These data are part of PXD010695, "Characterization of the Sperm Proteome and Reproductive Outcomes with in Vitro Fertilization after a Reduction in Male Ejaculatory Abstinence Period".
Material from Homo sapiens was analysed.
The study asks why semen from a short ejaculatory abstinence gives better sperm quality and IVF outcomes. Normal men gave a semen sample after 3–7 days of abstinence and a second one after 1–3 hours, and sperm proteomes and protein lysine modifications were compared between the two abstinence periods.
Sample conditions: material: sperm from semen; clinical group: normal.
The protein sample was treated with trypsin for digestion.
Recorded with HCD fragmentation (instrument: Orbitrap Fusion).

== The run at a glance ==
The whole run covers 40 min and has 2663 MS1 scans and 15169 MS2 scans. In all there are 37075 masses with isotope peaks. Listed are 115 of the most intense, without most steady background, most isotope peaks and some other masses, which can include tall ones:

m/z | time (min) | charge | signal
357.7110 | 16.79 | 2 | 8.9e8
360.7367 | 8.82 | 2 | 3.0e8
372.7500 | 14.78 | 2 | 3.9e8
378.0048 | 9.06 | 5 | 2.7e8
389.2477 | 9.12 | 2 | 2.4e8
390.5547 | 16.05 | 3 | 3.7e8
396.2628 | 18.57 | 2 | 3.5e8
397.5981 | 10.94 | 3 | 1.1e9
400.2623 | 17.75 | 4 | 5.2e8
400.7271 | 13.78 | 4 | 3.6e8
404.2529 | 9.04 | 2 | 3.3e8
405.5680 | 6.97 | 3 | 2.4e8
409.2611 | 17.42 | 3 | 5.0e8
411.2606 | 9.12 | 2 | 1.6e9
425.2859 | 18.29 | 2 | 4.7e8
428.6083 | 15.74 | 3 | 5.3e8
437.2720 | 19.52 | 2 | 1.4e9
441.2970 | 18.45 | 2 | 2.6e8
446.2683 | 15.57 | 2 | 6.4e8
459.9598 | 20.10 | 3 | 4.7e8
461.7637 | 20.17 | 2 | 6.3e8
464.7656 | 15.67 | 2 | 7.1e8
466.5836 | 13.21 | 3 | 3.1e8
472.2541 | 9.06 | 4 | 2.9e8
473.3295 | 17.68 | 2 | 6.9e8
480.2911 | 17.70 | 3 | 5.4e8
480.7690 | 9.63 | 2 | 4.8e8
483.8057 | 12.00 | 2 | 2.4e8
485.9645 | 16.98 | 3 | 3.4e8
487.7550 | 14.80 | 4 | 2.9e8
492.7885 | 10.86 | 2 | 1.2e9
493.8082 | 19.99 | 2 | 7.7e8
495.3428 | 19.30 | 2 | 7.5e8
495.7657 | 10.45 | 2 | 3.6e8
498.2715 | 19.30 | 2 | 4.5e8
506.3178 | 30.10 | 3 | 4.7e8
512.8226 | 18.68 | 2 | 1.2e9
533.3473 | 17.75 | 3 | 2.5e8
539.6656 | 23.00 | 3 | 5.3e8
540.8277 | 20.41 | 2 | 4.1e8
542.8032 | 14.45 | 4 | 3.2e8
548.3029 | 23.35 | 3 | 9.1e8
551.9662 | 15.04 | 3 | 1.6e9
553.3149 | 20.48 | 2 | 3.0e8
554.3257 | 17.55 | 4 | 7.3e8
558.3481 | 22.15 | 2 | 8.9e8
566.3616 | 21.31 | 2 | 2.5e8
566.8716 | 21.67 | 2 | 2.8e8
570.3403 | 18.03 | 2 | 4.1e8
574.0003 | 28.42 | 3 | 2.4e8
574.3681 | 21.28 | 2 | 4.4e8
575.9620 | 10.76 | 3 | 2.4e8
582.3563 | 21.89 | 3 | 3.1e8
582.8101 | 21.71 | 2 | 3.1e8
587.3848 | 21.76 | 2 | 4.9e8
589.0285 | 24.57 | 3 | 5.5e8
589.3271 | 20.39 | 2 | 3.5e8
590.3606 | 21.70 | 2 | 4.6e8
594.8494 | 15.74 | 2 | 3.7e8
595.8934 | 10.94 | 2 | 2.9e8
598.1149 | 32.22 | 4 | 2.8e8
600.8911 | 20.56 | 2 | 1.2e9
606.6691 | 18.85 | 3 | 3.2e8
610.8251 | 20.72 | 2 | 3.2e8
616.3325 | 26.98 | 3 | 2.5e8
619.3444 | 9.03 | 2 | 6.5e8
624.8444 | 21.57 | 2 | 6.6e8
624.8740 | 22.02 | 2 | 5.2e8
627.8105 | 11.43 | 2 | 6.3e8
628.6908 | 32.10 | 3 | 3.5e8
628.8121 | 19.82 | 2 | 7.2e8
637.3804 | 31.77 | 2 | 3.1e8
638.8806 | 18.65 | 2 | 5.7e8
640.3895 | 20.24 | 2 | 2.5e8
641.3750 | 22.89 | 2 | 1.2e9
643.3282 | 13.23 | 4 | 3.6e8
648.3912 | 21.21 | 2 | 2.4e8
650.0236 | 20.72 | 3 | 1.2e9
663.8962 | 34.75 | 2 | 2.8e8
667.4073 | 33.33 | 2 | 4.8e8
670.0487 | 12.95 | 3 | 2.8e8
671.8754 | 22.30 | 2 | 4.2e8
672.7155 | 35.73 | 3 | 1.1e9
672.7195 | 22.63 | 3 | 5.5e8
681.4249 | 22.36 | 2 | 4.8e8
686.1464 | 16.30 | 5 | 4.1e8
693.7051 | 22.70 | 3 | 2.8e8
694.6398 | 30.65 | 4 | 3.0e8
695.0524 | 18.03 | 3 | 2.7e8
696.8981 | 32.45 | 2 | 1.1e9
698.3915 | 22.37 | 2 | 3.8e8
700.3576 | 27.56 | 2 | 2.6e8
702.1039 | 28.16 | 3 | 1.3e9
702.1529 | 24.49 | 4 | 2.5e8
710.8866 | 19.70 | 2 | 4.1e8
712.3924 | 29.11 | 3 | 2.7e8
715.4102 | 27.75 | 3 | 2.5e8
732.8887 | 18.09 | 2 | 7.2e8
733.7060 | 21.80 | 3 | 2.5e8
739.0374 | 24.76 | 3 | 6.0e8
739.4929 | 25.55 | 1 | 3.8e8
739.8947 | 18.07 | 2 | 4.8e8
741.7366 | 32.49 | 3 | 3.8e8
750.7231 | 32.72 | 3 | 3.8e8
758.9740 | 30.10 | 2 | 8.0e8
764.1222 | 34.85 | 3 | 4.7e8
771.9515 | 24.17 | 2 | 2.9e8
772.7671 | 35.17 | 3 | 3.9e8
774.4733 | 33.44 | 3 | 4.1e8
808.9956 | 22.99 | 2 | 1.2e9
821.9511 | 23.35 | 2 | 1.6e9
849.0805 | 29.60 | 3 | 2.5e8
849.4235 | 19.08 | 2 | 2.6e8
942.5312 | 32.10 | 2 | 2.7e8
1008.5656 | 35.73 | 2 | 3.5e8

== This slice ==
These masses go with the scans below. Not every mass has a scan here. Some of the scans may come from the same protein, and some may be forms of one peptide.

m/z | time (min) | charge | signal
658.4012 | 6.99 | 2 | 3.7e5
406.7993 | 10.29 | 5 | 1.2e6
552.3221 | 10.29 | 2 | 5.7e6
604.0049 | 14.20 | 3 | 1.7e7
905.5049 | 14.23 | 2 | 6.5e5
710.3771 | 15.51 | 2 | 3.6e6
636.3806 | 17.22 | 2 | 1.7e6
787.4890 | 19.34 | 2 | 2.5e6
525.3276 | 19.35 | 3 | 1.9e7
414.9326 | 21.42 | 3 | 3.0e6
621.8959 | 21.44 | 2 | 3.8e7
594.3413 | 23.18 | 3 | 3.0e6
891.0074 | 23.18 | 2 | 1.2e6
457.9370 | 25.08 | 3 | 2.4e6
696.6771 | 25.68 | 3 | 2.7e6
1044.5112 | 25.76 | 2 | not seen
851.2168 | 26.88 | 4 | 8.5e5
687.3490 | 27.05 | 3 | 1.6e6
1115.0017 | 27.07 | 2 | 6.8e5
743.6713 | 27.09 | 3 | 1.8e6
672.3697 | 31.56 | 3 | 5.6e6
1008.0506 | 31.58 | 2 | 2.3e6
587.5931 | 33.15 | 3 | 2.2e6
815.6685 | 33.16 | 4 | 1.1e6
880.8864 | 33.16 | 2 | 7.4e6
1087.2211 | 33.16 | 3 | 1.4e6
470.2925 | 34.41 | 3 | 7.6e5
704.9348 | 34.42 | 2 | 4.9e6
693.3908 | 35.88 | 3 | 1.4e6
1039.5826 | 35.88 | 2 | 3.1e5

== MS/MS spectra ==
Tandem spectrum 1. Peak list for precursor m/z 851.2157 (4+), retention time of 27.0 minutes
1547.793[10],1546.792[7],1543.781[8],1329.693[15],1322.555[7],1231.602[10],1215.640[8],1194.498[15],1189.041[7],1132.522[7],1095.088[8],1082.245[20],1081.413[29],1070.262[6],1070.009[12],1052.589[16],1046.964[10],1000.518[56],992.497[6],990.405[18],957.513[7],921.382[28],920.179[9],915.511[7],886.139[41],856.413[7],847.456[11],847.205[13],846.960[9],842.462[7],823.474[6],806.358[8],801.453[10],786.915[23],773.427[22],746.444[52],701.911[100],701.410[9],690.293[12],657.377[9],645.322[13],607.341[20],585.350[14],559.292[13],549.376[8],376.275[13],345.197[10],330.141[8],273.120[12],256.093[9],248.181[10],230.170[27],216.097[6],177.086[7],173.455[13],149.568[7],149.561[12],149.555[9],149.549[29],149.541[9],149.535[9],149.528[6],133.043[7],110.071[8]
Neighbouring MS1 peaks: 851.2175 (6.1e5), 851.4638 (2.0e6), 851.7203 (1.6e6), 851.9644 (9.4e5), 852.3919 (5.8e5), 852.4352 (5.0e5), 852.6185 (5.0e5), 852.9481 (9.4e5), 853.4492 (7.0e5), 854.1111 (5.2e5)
Peptide: [TMT6plex]-N[Deamidated]WNPNK[TMT6plex]PFDQALDPSK[TMT6plex]DPC[Carbamidomethyl]LK[TMT6plex]
Match probability: 0.85
Close rivals: other (0.15)
Identified fragments:
376.28: y1
746.44: y4
701.91: y8²⁺
915.51: y12²⁺
1095.09: y15²⁺
345.20: b1
645.32: b3
856.41: b5
607.34: b6²⁺
786.92: b9²⁺
1000.52: b13²⁺
886.14: b17³⁺
846.96: p-NH3⁴⁺
657.38: internal-DPSK[TMT6plex]
133.04: imm C(cam)
230.17: intact tag
847.21: p-NH3⁴⁺ M+1
847.46: p-NH3⁴⁺ M+2

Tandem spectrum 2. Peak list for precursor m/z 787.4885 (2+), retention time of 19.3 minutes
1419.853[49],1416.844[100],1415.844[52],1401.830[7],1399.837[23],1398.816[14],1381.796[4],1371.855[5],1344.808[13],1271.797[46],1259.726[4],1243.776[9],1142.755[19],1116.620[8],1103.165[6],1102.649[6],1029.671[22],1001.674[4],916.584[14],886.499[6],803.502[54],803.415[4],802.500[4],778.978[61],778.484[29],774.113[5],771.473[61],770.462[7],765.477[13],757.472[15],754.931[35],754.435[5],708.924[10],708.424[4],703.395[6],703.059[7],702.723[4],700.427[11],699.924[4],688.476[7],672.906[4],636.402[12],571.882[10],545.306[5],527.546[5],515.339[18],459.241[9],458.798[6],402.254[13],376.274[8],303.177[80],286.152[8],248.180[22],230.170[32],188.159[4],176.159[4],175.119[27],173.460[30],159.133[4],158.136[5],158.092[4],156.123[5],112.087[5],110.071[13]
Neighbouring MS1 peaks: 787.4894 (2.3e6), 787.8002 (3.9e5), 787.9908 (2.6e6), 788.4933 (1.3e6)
Peptide: [TMT6plex]-TK[TMT6plex]DLIIEQR
Match probability: 0.99
Identified fragments:
175.12: y1
303.18: y2
545.31: y4
771.47: y6
886.50: y7
688.48: b2
803.50: b3
916.58: b4
458.80: b4²⁺
1029.67: b5
515.34: b5²⁺
1142.76: b6
571.88: b6²⁺
1271.80: b7
636.40: b7²⁺
700.43: b8²⁺
158.09: y1-NH3
286.15: y2-NH3
1001.67: a5
778.48: p-H2O²⁺
778.98: p-NH3²⁺
112.09: imm R-NH3
230.17: intact tag

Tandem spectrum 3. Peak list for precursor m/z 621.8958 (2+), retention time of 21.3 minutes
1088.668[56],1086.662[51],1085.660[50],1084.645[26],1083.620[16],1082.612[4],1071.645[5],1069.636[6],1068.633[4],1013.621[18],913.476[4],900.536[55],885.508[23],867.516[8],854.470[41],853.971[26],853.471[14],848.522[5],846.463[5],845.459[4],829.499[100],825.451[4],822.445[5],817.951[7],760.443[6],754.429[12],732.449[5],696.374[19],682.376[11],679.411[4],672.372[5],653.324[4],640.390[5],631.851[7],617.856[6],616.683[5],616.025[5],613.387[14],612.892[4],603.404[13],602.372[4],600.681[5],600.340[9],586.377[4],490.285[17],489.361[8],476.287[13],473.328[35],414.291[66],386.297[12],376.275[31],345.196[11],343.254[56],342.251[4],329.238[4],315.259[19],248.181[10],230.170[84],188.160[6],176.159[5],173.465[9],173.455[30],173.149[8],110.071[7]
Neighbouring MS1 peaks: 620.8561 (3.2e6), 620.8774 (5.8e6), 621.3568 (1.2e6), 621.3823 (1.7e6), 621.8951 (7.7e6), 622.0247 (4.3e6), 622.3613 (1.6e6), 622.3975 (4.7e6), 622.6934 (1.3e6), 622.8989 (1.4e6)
Peptide: [TMT6plex]-LAPENLK[TMT6plex]
Match probability: 0.99
Identified fragments:
376.28: y1
489.36: y2
603.40: y3
732.45: y4
829.50: y5
900.54: y6
343.25: b1
414.29: b2
640.39: b4
754.43: b5
867.52: b6
586.38: y3-NH3
315.26: a1
386.30: a2
612.89: p-H2O²⁺
613.39: p-NH3²⁺
230.17: intact tag

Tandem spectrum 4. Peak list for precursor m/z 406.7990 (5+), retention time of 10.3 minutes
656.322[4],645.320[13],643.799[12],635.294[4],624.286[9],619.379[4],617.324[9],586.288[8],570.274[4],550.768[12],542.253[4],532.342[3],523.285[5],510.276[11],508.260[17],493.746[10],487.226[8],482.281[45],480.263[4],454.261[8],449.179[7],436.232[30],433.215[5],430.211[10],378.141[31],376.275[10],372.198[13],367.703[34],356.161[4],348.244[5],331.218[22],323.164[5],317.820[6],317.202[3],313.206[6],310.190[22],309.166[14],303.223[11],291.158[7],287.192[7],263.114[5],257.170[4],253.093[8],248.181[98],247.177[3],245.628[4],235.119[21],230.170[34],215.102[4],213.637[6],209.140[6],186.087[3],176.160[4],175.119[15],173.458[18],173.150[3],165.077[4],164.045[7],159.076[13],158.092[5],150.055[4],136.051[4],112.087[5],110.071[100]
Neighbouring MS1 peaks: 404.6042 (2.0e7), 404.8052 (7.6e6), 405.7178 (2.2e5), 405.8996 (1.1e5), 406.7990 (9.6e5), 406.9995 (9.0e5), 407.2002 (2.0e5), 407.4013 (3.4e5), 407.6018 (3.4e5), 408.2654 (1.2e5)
Peptide: unidentified

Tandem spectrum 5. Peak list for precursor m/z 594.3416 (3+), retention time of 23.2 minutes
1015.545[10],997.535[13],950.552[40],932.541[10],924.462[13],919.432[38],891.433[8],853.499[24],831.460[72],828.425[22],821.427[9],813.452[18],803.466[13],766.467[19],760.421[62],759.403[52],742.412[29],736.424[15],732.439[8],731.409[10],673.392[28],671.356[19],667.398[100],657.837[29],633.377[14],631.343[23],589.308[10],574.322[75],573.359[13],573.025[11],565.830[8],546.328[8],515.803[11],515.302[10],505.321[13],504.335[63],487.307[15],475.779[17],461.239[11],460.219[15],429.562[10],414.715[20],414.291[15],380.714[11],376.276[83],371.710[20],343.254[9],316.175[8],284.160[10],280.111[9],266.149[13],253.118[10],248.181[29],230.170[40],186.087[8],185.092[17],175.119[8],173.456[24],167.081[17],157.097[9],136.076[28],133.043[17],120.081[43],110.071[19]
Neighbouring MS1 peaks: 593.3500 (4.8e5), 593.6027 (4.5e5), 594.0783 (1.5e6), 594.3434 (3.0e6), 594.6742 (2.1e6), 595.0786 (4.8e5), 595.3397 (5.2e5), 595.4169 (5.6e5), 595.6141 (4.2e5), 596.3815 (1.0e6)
Peptide: [TMT6plex]-IAC[Carbamidomethyl]VSAPSVYQK[TMT6plex]
Match probability: 0.99
Identified fragments:
376.28: y1
504.34: y2
667.40: y3
766.47: y4
853.50: y5
950.55: y6
475.78: y6²⁺
343.25: b1
414.29: b2
574.32: b3
673.39: b4
760.42: b5
831.46: b6
1015.55: b8
487.31: y2-NH3
932.54: y6-H2O
742.41: b5-H2O
813.45: b6-H2O
997.54: b8-H2O
546.33: a3
803.47: a6
157.10: internal-PS-CO
167.08: internal-PS-H2O
185.09: internal-PS
266.15: internal-PSV-H2O
284.16: internal-PSV
133.04: imm C(cam)
136.08: imm Y
230.17: intact tag

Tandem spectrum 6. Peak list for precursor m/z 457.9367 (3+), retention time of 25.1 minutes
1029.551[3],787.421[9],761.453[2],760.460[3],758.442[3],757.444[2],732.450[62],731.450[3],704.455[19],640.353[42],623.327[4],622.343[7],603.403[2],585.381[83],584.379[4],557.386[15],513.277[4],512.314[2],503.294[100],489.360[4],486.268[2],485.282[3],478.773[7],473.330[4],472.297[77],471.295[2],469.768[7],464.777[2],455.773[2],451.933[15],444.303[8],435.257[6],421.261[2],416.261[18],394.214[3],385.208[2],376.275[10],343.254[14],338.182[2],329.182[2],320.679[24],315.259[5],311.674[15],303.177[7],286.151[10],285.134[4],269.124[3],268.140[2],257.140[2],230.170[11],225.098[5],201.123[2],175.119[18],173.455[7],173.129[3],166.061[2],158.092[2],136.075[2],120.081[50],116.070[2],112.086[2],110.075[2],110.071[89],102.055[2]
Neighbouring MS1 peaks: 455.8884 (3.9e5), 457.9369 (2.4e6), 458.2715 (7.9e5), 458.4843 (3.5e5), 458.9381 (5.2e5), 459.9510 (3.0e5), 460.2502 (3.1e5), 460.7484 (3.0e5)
Peptide: [TMT6plex]-LELFHSIQR
Match probability: 0.99
Identified fragments:
175.12: y1
303.18: y2
416.26: y3
503.29: y4
640.35: y5
320.68: y5²⁺
787.42: y6
394.21: y6²⁺
1029.55: y8
343.25: b1
472.30: b2
585.38: b3
732.45: b4
435.26: b5²⁺
478.77: b6²⁺
158.09: y1-NH3
286.15: y2-NH3
485.28: y4-H2O
486.27: y4-NH3
622.34: y5-H2O
623.33: y5-NH3
311.67: y5-H2O²⁺
385.21: y6-H2O²⁺
469.77: b6-H2O²⁺
315.26: a1
444.30: a2
557.39: a3
704.46: a4
451.93: p-H2O³⁺
173.13: internal-SI-CO
201.12: internal-SI
225.10: internal-HS
257.14: internal-FH-CO
285.13: internal-FH
329.18: internal-SIQ
338.18: internal-HSI
102.06: imm E
110.07: imm H
112.09: imm R-NH3
120.08: imm F
230.17: intact tag

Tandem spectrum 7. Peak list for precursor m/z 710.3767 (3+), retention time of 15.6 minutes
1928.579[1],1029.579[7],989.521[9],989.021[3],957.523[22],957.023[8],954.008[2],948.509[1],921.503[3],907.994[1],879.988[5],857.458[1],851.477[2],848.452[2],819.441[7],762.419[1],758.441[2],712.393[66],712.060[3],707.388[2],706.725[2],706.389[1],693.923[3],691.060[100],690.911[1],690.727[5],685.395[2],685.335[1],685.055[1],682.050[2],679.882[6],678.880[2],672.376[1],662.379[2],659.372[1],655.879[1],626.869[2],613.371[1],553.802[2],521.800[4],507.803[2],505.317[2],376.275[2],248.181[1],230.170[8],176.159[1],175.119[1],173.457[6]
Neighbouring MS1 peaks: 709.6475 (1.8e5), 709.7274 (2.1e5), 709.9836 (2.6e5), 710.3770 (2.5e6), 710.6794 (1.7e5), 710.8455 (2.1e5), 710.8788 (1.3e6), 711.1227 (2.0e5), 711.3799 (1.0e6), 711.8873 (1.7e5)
Peptide: not identified

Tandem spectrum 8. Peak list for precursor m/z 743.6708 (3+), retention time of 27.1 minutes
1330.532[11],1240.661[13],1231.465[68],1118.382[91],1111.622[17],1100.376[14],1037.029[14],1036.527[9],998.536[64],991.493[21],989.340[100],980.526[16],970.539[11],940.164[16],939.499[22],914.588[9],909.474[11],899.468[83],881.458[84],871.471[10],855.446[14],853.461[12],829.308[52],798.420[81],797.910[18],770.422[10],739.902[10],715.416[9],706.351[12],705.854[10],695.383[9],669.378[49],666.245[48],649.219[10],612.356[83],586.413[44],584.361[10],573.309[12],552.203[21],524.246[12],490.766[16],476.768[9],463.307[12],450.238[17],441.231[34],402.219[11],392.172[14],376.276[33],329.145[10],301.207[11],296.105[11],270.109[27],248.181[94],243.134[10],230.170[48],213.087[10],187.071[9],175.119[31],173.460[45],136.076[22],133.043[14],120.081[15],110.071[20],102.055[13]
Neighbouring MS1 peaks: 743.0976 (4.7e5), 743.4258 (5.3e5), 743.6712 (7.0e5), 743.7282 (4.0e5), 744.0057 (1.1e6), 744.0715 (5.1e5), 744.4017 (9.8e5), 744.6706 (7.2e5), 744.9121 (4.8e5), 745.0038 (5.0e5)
Peptide: [TMT6plex]-DGPLGETVLEC[Carbamidomethyl]YNC[Carbamidomethyl]GC[Carbamidomethyl]R
Match probability: 0.99
Identified fragments:
175.12: y1
392.17: y3
552.20: y4
666.25: y5
829.31: y6
989.34: y7
1118.38: y8
1231.47: y9
1330.53: y10
402.22: b2
612.36: b4
669.38: b5
798.42: b6
899.47: b7
998.54: b8
1111.62: b9
1240.66: b10
649.22: y5-NH3
1100.38: y8-H2O
881.46: b7-H2O
980.53: b8-H2O
584.36: a4
770.42: a6
871.47: a7
970.54: a8
187.07: internal-GE
243.13: internal-LE
102.06: imm E
133.04: imm C(cam)
136.08: imm Y
230.17: intact tag

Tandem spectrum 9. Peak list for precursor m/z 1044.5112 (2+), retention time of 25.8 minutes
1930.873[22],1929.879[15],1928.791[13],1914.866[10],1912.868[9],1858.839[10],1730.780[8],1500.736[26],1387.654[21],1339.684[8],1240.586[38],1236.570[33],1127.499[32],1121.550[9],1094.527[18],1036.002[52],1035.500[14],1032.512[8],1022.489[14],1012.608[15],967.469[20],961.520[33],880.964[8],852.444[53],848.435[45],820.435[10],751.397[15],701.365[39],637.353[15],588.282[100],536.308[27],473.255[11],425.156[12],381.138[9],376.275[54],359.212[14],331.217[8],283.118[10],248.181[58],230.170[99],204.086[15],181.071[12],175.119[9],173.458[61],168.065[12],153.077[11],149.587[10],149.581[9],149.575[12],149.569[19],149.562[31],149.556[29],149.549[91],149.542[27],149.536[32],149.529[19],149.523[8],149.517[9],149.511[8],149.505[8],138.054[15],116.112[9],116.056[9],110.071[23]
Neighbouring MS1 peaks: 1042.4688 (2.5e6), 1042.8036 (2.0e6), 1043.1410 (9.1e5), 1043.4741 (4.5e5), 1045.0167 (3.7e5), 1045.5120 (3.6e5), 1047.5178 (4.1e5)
Peptide: [TMT6plex]-ENDLFLC[Carbamidomethyl]DTNTC[Carbamidomethyl]K[TMT6plex]
Match probability: 0.99
Identified fragments:
376.28: y1
536.31: y2
637.35: y3
751.40: y4
852.44: y5
967.47: y6
1127.50: y7
1240.59: y8
1387.65: y9
1500.74: y10
359.21: b1
473.26: b2
588.28: b3
701.37: b4
848.44: b5
961.52: b6
1121.55: b7
1236.57: b8
331.22: a1
820.44: a5
1035.50: p-H2O²⁺
1036.00: p-NH3²⁺
230.17: intact tag

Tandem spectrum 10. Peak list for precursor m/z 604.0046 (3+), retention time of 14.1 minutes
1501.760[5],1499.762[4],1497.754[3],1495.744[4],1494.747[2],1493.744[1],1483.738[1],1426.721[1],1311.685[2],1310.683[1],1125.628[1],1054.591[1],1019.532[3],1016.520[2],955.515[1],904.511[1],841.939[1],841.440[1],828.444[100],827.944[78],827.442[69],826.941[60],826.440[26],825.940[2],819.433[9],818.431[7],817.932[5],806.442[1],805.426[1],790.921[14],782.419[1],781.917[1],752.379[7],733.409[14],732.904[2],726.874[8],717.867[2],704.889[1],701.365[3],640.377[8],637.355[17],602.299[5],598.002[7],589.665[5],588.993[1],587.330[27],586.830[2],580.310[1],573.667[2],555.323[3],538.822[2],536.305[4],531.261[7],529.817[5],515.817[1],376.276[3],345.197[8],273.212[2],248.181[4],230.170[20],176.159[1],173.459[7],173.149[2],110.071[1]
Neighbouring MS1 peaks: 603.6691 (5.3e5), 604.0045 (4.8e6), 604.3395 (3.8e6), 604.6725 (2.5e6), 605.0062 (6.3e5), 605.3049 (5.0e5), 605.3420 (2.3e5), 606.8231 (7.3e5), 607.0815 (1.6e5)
Peptide: [TMT6plex]-DGEAVK[TMT6plex]DTC[Carbamidomethyl]K[TMT6plex]
Match probability: 0.99
Identified fragments:
376.28: y1
536.31: y2
637.36: y3
752.38: y4
555.32: y5²⁺
640.38: y7²⁺
704.89: y8²⁺
733.41: y9²⁺
345.20: b1
531.26: b3
602.30: b4
701.37: b5
529.82: b6²⁺
587.33: b7²⁺
717.87: b9²⁺
598.00: p-H2O³⁺
230.17: intact tag

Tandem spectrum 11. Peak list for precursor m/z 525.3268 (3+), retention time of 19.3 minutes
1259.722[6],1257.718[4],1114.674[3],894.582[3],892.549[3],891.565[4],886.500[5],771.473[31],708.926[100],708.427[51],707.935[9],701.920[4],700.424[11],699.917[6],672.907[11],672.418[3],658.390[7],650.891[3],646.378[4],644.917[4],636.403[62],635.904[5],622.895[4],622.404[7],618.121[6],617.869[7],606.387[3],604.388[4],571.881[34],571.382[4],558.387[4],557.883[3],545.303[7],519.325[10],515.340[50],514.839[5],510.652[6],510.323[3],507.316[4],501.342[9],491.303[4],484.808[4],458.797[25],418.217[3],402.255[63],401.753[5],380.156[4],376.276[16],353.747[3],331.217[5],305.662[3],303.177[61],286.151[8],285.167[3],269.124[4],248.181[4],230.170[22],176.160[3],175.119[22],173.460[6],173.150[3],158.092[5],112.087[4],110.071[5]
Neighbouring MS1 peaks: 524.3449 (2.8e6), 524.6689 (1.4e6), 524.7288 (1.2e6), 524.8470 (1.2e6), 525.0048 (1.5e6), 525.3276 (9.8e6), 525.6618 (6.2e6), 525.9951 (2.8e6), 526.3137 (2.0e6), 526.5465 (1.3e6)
Same neutral mass as scan 2, at another charge and at about the same time. Recurring here: scan 2's b5²⁺, b6²⁺, b7²⁺, y1, y2, y4, y6 and y7.
Peptide: [TMT6plex]-TK[TMT6plex]DLIIEQR
Match probability: 0.99
Identified fragments:
175.12: y1
303.18: y2
545.30: y4
658.39: y5
771.47: y6
886.50: y7
331.22: b1
402.26: b3²⁺
458.80: b4²⁺
515.34: b5²⁺
571.88: b6²⁺
636.40: b7²⁺
158.09: y1-NH3
285.17: y2-H2O
286.15: y2-NH3
519.33: p-H2O³⁺
112.09: imm R-NH3
230.17: intact tag

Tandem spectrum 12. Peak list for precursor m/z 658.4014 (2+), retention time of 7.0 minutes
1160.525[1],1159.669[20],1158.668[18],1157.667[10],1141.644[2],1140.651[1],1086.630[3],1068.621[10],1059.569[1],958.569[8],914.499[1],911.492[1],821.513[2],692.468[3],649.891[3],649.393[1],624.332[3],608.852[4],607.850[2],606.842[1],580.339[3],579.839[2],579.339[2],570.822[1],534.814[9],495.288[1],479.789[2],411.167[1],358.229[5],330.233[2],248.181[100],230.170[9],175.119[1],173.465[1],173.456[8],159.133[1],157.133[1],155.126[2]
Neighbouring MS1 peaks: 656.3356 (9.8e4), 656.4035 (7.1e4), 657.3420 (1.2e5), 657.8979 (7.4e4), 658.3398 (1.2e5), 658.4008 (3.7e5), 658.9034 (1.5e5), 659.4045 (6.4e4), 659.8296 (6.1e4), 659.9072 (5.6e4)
Peptide: not identified

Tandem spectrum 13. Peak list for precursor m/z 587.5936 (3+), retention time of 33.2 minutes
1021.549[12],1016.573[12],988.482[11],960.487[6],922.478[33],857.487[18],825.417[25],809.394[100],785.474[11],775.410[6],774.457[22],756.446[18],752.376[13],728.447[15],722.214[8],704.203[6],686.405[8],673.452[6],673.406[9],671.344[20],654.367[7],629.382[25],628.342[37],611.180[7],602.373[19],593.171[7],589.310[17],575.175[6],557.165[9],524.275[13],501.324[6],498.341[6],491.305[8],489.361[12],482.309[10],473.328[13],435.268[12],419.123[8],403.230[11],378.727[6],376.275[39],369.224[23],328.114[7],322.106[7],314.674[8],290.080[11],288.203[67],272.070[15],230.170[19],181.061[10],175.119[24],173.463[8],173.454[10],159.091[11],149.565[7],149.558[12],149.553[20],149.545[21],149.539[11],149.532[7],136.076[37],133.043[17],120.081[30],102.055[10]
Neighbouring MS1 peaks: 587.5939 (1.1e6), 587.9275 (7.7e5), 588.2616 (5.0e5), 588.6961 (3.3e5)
Peptide: [Acetyl]-SC[Carbamidomethyl]ESSM[Oxidation]VLGYWDIR
Match probability: 0.99
Identified fragments:
175.12: y1
288.20: y2
403.23: y3
589.31: y4
752.38: y5
809.39: y6
922.48: y7
1021.55: y8
290.08: b2
419.12: b3
272.07: b2-H2O
575.18: b5-H2O
722.21: b6-H2O
102.06: a1
322.11: internal-SSM[Oxidation]
133.04: imm C(cam)
136.08: imm Y
159.09: imm W
Another precursor seems to contribute: [TMT6plex]-MYFPGYFPNELR (3+), giving b2 524.28, y5 628.34, b3 671.34, y6 775.41, b5 825.42, b6 988.48

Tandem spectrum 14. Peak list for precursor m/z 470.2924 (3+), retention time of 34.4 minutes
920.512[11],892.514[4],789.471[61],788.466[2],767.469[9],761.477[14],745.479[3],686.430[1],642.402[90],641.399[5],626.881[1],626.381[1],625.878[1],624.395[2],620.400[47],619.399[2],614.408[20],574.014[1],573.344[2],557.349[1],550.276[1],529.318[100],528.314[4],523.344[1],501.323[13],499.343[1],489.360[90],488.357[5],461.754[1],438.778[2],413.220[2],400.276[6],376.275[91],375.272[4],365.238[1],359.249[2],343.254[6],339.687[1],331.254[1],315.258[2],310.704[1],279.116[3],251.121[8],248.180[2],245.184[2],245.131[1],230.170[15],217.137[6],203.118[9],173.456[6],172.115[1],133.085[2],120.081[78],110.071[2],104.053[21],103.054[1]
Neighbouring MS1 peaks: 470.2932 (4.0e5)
Peptide: [TMT6plex]-LGEIFMLK[TMT6plex]
Match probability: 0.99
Identified fragments:
376.28: y1
489.36: y2
245.18: y2²⁺
620.40: y3
310.70: y3²⁺
767.47: y4
343.25: b1
400.28: b2
529.32: b3
642.40: b4
789.47: b5
920.51: b6
359.25: y1-NH3
624.40: b4-H2O
315.26: a1
501.32: a3
614.41: a4
761.48: a5
892.51: a6
217.14: internal-ML-CO
245.13: internal-ML
251.12: internal-FM-CO
279.12: internal-FM
104.05: imm M
120.08: imm F
230.17: intact tag

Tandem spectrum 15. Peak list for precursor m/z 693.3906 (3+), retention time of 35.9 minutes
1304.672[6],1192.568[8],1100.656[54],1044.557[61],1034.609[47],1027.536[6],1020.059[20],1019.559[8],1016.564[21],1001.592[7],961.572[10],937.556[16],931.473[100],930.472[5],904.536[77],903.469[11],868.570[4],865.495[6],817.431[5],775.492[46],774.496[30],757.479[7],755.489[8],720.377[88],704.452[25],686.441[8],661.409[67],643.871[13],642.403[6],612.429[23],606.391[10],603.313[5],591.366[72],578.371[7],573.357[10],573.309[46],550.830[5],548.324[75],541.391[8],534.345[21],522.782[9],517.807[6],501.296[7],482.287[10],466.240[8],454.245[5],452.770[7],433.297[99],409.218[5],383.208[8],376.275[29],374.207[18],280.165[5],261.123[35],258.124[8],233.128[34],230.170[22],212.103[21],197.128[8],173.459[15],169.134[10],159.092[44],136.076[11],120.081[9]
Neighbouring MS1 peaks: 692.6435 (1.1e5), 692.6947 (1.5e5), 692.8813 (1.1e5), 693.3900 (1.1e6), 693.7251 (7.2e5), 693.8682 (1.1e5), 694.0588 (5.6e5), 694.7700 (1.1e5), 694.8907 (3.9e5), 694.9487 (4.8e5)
Peptide: [TMT6plex]-DLDFPNLPYLLDGK[TMT6plex]
Match probability: 0.99
Identified fragments:
376.28: y1
433.30: y2
548.32: y3
661.41: y4
774.50: y5
937.56: y6
1034.61: y7
517.81: y7²⁺
573.31: b3
720.38: b4
817.43: b5
931.47: b6
1044.56: b7
1304.67: b9
1027.54: b7-NH3
1016.56: a7
212.10: internal-PN
233.13: internal-PY-CO
261.12: internal-PY
374.21: internal-LPY
120.08: imm F
136.08: imm Y
230.17: intact tag

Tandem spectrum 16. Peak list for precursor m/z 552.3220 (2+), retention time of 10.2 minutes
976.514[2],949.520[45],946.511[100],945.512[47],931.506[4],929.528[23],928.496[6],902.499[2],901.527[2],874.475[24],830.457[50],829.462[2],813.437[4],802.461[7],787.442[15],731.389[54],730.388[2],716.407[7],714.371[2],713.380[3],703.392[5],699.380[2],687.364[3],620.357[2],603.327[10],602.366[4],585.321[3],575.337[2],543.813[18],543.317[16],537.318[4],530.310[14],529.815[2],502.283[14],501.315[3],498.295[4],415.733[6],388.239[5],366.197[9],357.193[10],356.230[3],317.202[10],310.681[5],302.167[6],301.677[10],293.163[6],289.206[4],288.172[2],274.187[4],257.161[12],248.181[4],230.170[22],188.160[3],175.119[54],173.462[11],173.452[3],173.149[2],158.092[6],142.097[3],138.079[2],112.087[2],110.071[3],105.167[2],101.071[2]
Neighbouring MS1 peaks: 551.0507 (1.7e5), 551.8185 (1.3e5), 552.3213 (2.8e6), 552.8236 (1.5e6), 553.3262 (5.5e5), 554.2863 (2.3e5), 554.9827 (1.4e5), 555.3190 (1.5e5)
Peptide: [TMT6plex]-SANTQVVR
Match probability: 0.99
Identified fragments:
175.12: y1
274.19: y2
501.32: y4
602.37: y5
716.41: y6
787.44: y7
317.20: b1
388.24: b2
502.28: b3
603.33: b4
731.39: b5
830.46: b6
929.53: b7
158.09: y1-NH3
257.16: y2-NH3
356.23: y3-NH3
699.38: y6-NH3
585.32: b4-H2O
713.38: b5-H2O
813.44: b6-NH3
289.21: a1
575.34: a4
703.39: a5
802.46: a6
901.53: a7
543.32: p-H2O²⁺
543.81: p-NH3²⁺
101.07: imm Q
112.09: imm R-NH3
230.17: intact tag

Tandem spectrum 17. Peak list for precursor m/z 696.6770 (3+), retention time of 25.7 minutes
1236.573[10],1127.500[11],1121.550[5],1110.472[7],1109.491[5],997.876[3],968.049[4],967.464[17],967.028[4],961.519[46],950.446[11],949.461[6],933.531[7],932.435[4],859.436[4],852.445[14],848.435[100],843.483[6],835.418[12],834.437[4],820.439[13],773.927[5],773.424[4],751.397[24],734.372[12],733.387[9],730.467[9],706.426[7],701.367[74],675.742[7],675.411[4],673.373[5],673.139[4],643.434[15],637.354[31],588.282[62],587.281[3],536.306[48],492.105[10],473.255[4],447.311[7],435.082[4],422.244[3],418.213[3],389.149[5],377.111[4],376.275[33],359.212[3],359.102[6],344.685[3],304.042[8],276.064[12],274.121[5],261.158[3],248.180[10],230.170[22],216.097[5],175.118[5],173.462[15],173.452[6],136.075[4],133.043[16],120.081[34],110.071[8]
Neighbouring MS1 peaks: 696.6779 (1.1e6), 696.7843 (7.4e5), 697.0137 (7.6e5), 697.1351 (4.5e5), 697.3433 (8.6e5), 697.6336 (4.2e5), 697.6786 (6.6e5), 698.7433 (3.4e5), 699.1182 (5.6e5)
Same neutral mass as scan 9, in a different charge state and at about the same time. Recurring here: scan 9's b8, y1, y2, y3, y4, y5, y6 and y7.
Peptide: [TMT6plex]-ENDLFLC[Carbamidomethyl]DTNTC[Carbamidomethyl]K[TMT6plex]
Match probability: 0.99
Identified fragments:
376.28: y1
536.31: y2
637.35: y3
751.40: y4
852.45: y5
967.46: y6
1127.50: y7
359.21: b1
473.26: b2
588.28: b3
701.37: b4
848.44: b5
961.52: b6
1121.55: b7
1236.57: b8
733.39: y4-H2O
734.37: y4-NH3
834.44: y5-H2O
835.42: y5-NH3
418.21: y5-NH3²⁺
949.46: y6-H2O
950.45: y6-NH3
1109.49: y7-H2O
1110.47: y7-NH3
673.37: a4
820.44: a5
216.10: internal-TN
261.16: internal-LF
274.12: internal-LC[Carbamidomethyl]
276.06: internal-C[Carbamidomethyl]D
359.10: internal-C[Carbamidomethyl]DT-H2O
377.11: internal-C[Carbamidomethyl]DT
389.15: internal-LC[Carbamidomethyl]D
120.08: imm F
133.04: imm C(cam)
230.17: intact tag

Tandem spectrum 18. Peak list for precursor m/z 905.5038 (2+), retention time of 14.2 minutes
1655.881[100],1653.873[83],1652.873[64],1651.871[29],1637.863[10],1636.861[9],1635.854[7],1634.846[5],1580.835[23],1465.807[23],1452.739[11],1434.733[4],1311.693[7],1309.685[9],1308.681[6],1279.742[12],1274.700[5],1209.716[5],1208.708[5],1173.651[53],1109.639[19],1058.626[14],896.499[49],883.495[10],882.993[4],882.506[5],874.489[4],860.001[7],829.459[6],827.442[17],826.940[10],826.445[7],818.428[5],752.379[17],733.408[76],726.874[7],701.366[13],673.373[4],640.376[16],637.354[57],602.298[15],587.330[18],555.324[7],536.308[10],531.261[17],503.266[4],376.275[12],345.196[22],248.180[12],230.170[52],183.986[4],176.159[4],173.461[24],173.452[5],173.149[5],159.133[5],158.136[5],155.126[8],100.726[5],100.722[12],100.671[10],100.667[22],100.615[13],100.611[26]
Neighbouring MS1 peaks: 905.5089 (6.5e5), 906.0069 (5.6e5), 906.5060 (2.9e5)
The same neutral mass as scan 10, at another charge and at about the same time. Shared peaks include that scan's b7²⁺, y1, y2, y3, y4, y5²⁺, y7²⁺ and y9²⁺.
Peptide: [TMT6plex]-DGEAVK[TMT6plex]DTC[Carbamidomethyl]K[TMT6plex]
Match probability: 0.99
Identified fragments:
376.28: y1
536.31: y2
637.35: y3
752.38: y4
1109.64: y5
555.32: y5²⁺
1208.71: y6
1279.74: y7
640.38: y7²⁺
1465.81: y9
733.41: y9²⁺
345.20: b1
531.26: b3
602.30: b4
701.37: b5
1058.63: b6
1173.65: b7
587.33: b7²⁺
1274.70: b8
1434.73: b9
503.27: a3
673.37: a5
896.50: p-H2O²⁺
230.17: intact tag
1209.72: y6 M+1

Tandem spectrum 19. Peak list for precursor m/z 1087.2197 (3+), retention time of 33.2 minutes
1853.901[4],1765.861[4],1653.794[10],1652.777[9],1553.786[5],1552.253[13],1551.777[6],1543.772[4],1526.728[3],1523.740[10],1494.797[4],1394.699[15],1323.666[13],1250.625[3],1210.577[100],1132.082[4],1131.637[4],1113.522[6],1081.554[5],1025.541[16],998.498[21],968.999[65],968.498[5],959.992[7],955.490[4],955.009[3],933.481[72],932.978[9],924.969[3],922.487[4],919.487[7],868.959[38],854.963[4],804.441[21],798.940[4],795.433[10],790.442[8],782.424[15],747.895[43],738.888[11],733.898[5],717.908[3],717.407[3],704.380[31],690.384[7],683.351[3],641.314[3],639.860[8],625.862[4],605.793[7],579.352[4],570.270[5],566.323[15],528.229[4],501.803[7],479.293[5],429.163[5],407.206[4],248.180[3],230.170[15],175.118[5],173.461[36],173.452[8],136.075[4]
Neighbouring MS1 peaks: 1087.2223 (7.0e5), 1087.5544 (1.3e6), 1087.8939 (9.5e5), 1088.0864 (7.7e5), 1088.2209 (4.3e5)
Peptide: [TMT6plex]-GTK[TMT6plex]QEEFESIEEALPDTDVLYMTR
Match probability: 0.99
Identified fragments:
175.12: y1
407.21: y3
570.27: y4
683.35: y5
782.42: y6
998.50: y8
1113.52: y9
1210.58: y10
605.79: y10²⁺
1323.67: y11
1394.70: y12
1523.74: y13
1652.78: y14
1765.86: y15
501.80: b5²⁺
1131.64: b6
566.32: b6²⁺
639.86: b7²⁺
704.38: b8²⁺
1494.80: b9
747.90: b9²⁺
804.44: b10²⁺
868.96: b11²⁺
933.48: b12²⁺
969.00: b13²⁺
1025.54: b14²⁺
738.89: b9-H2O²⁺
795.43: b10-H2O²⁺
924.97: b12-NH3²⁺
959.99: b13-H2O²⁺
429.16: internal-PDTD
528.23: internal-PDTDV
641.31: internal-PDTDVL
136.08: imm Y
230.17: intact tag
1653.79: y14 M+1

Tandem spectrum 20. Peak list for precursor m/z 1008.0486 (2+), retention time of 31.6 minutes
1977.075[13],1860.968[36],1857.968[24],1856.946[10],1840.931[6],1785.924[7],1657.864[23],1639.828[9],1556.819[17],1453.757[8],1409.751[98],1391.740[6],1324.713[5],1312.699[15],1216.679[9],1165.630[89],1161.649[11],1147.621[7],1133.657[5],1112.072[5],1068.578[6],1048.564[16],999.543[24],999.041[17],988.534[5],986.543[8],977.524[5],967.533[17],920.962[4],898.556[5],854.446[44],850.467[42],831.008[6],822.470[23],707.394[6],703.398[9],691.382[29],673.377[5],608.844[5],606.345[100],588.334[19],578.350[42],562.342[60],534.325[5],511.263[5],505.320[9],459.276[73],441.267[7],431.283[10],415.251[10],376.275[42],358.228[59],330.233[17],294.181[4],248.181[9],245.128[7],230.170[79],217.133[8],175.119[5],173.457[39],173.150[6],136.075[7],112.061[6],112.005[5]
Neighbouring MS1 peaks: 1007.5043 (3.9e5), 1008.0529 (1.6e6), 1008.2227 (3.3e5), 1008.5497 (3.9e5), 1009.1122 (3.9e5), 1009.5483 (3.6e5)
Peptide: [TMT6plex]-QTFPFPTIYEGEK[TMT6plex]
Match probability: 0.99
Identified fragments:
376.28: y1
505.32: y2
562.34: y3
691.38: y4
854.45: y5
967.53: y6
1068.58: y7
1165.63: y8
1312.70: y9
1409.75: y10
1556.82: y11
1657.86: y12
358.23: b1
459.28: b2
606.35: b3
703.40: b4
850.47: b5
1048.56: b7
1161.65: b8
1324.71: b9
1453.76: b10
1639.83: b12
673.38: y4-H2O
1147.62: y8-H2O
1391.74: y10-H2O
441.27: b2-H2O
588.33: b3-H2O
330.23: a1
431.28: a2
578.35: a3
822.47: a5
1133.66: a8
999.04: p-H2O²⁺
999.54: p-NH3²⁺
217.13: internal-FP-CO
245.13: internal-FP
136.08: imm Y
230.17: intact tag

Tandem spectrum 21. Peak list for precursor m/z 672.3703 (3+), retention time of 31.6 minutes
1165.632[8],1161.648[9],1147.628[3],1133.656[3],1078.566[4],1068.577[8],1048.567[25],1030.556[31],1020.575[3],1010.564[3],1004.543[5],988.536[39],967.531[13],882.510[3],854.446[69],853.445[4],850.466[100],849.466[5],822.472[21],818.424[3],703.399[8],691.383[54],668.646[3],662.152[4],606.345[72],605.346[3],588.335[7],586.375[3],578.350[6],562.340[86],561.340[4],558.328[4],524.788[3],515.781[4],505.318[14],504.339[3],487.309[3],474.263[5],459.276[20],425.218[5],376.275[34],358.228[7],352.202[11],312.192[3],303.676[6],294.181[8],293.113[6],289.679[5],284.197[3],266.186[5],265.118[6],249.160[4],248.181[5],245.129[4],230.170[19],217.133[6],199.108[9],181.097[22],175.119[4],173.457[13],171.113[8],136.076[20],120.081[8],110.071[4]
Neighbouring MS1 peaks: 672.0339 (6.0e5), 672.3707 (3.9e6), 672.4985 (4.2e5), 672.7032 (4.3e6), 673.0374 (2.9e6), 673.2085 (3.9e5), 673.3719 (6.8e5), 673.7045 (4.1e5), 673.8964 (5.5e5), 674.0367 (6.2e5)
The same neutral mass as scan 20, in a different charge state and at about the same time. Recurring here: scan 20's y1, y2, y3, y4, y5, y6, y7 and y8.
Peptide: [TMT6plex]-QTFPFPTIYEGEK[TMT6plex]
Match probability: 0.99
Identified fragments:
376.28: y1
505.32: y2
562.34: y3
691.38: y4
854.45: y5
967.53: y6
1068.58: y7
1165.63: y8
358.23: b1
459.28: b2
606.35: b3
703.40: b4
850.47: b5
1048.57: b7
1161.65: b8
487.31: y2-H2O
1147.63: y8-H2O
588.34: b3-H2O
1030.56: b7-H2O
578.35: a3
822.47: a5
1020.58: a7
1133.66: a8
171.11: internal-PT-CO
181.10: internal-PT-H2O
199.11: internal-PT
217.13: internal-FP-CO
245.13: internal-FP
265.12: internal-YE-CO
293.11: internal-YE
294.18: internal-PTI-H2O
312.19: internal-PTI
120.08: imm F
136.08: imm Y
230.17: intact tag

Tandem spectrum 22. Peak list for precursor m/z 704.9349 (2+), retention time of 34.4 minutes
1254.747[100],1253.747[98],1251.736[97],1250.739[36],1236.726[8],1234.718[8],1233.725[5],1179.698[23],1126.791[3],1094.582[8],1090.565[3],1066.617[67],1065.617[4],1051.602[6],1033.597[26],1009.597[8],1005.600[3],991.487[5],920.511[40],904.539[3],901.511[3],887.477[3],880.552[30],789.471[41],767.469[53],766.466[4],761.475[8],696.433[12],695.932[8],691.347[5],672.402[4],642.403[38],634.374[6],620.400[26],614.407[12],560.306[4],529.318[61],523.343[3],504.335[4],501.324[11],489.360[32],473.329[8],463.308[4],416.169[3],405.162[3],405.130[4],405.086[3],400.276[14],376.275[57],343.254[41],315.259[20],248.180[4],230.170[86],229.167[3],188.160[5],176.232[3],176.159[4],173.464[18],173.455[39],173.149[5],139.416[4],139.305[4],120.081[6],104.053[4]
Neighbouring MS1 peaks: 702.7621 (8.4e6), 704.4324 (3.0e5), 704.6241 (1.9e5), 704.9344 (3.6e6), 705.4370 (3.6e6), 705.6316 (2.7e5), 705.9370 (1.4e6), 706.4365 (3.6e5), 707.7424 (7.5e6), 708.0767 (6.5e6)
The same neutral mass as scan 14, at another charge and at about the same time. Shared peaks include that scan's b3, b4, b5, b6, y1, y2, y3 and y4.
Peptide: [TMT6plex]-LGEIFMLK[TMT6plex]
Match probability: 0.99
Identified fragments:
376.28: y1
489.36: y2
620.40: y3
767.47: y4
880.55: y5
1009.60: y6
1066.62: y7
343.25: b1
400.28: b2
529.32: b3
642.40: b4
789.47: b5
920.51: b6
1033.60: b7
315.26: a1
501.32: a3
614.41: a4
761.48: a5
1005.60: a7
695.93: p-H2O²⁺
104.05: imm M
120.08: imm F
230.17: intact tag
696.43: p-H2O²⁺ M+1

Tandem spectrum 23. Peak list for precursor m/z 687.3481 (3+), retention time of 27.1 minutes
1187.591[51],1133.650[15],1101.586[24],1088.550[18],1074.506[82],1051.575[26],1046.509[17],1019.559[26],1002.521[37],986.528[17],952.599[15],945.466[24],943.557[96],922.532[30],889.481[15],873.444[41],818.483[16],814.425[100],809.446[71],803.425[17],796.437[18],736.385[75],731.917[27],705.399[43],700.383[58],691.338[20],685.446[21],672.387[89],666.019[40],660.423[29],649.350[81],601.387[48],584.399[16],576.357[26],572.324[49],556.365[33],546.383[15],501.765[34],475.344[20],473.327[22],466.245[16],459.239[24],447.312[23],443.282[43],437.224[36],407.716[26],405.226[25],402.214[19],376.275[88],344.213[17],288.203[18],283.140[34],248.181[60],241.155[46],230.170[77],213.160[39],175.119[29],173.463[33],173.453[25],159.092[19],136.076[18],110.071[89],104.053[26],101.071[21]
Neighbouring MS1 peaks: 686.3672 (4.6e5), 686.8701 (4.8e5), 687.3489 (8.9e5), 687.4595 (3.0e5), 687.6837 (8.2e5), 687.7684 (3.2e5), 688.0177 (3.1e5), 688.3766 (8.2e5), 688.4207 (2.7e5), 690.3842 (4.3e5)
Peptide: [TMT6plex]-DGGLQNMELHGMIM[Oxidation]LR
Match probability: 0.65
Close rivals: [TMT6plex]-DGGLQNMELHGM[Oxidation]IMLR (0.35)
Same sequence; the site is what is uncertain.
Identified fragments (best match):
175.12: y1
288.20: y2
736.39: y6
873.44: y7
437.22: y7²⁺
986.53: y8
402.21: b2
459.24: b3
572.32: b4
700.38: b5
814.43: b6
945.47: b7
1074.51: b8
1187.59: b9
691.34: b11²⁺
809.45: y7-CH4SO
405.23: y7-CH4SO²⁺
922.53: y8-CH4SO
1051.58: y9-CH4SO
672.39: a5
1046.51: a8
666.02: p-CH4SO³⁺
101.07: imm Q
104.05: imm M
110.07: imm H
230.17: intact tag

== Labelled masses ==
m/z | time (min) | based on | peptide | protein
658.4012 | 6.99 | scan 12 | unassigned | -
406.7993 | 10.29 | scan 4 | unassigned | -
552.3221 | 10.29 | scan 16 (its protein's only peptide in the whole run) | [TMT6plex]-SANTQVVR | ARHGAP1 (rests on one peptide)
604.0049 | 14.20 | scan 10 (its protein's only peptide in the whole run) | [TMT6plex]-DGEAVK[TMT6plex]DTC[Carbamidomethyl]K[TMT6plex] | DEFB118 (rests on one peptide)
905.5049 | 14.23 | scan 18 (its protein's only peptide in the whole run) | [TMT6plex]-DGEAVK[TMT6plex]DTC[Carbamidomethyl]K[TMT6plex] | DEFB118 (rests on one peptide)
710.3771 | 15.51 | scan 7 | unassigned | -
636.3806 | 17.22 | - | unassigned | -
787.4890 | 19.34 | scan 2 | [TMT6plex]-TK[TMT6plex]DLIIEQR | HDLBP
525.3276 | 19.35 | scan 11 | [TMT6plex]-TK[TMT6plex]DLIIEQR | HDLBP
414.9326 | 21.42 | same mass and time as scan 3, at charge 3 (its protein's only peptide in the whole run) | [TMT6plex]-LAPENLK[TMT6plex] | CIMIP2C (rests on one peptide)
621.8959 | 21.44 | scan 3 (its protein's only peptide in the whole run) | [TMT6plex]-LAPENLK[TMT6plex] | CIMIP2C (rests on one peptide)
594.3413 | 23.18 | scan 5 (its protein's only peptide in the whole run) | [TMT6plex]-IAC[Carbamidomethyl]VSAPSVYQK[TMT6plex] | EEF1AKMT1 (rests on one peptide)
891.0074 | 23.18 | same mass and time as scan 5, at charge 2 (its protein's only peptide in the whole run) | [TMT6plex]-IAC[Carbamidomethyl]VSAPSVYQK[TMT6plex] | EEF1AKMT1 (rests on one peptide)
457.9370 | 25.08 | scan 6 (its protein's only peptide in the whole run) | [TMT6plex]-LELFHSIQR | ICA1 (rests on one peptide)
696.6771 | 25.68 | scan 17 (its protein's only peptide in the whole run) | [TMT6plex]-ENDLFLC[Carbamidomethyl]DTNTC[Carbamidomethyl]K[TMT6plex] | TMEFF2 (rests on one peptide)
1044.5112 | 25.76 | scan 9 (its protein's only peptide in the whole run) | [TMT6plex]-ENDLFLC[Carbamidomethyl]DTNTC[Carbamidomethyl]K[TMT6plex] | TMEFF2 (rests on one peptide)
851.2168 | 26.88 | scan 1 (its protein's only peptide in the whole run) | [TMT6plex]-N[Deamidated]WNPNK[TMT6plex]PFDQALDPSK[TMT6plex]DPC[Carbamidomethyl]LK[TMT6plex] | SPOCK1 (rests on one peptide)
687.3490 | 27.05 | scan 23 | [TMT6plex]-DGGLQNMELHGMIM[Oxidation]LR (site uncertain) | ARCN1
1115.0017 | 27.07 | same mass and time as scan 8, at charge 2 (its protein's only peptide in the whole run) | [TMT6plex]-DGPLGETVLEC[Carbamidomethyl]YNC[Carbamidomethyl]GC[Carbamidomethyl]R | UPF1 (rests on one peptide)
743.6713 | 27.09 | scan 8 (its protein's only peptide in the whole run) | [TMT6plex]-DGPLGETVLEC[Carbamidomethyl]YNC[Carbamidomethyl]GC[Carbamidomethyl]R | UPF1 (rests on one peptide)
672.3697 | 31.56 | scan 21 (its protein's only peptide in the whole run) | [TMT6plex]-QTFPFPTIYEGEK[TMT6plex] | C2orf88 (rests on one peptide)
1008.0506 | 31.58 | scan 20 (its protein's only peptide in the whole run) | [TMT6plex]-QTFPFPTIYEGEK[TMT6plex] | C2orf88 (rests on one peptide)
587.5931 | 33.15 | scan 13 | [Acetyl]-SC[Carbamidomethyl]ESSM[Oxidation]VLGYWDIR | GSTM3
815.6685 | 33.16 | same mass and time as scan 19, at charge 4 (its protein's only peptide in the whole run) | [TMT6plex]-GTK[TMT6plex]QEEFESIEEALPDTDVLYMTR | CAD (rests on one peptide)
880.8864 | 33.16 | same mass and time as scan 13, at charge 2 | [Acetyl]-SC[Carbamidomethyl]ESSM[Oxidation]VLGYWDIR | GSTM3
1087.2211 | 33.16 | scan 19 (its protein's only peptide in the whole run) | [TMT6plex]-GTK[TMT6plex]QEEFESIEEALPDTDVLYMTR | CAD (rests on one peptide)
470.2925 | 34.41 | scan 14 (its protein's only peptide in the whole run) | [TMT6plex]-LGEIFMLK[TMT6plex] | ADAM21 (rests on one peptide)
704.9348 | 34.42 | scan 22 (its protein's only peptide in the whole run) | [TMT6plex]-LGEIFMLK[TMT6plex] | ADAM21 (rests on one peptide)
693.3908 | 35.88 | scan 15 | [TMT6plex]-DLDFPNLPYLLDGK[TMT6plex] | GSTM3
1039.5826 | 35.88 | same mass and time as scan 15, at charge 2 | [TMT6plex]-DLDFPNLPYLLDGK[TMT6plex] | GSTM3

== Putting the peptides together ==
- Scans 13 and 15: 2 peptides of Glutathione S-transferase Mu 3 (GSTM3, P21266). These scans cover residues 2-15 and 58-71 of its 225 residues.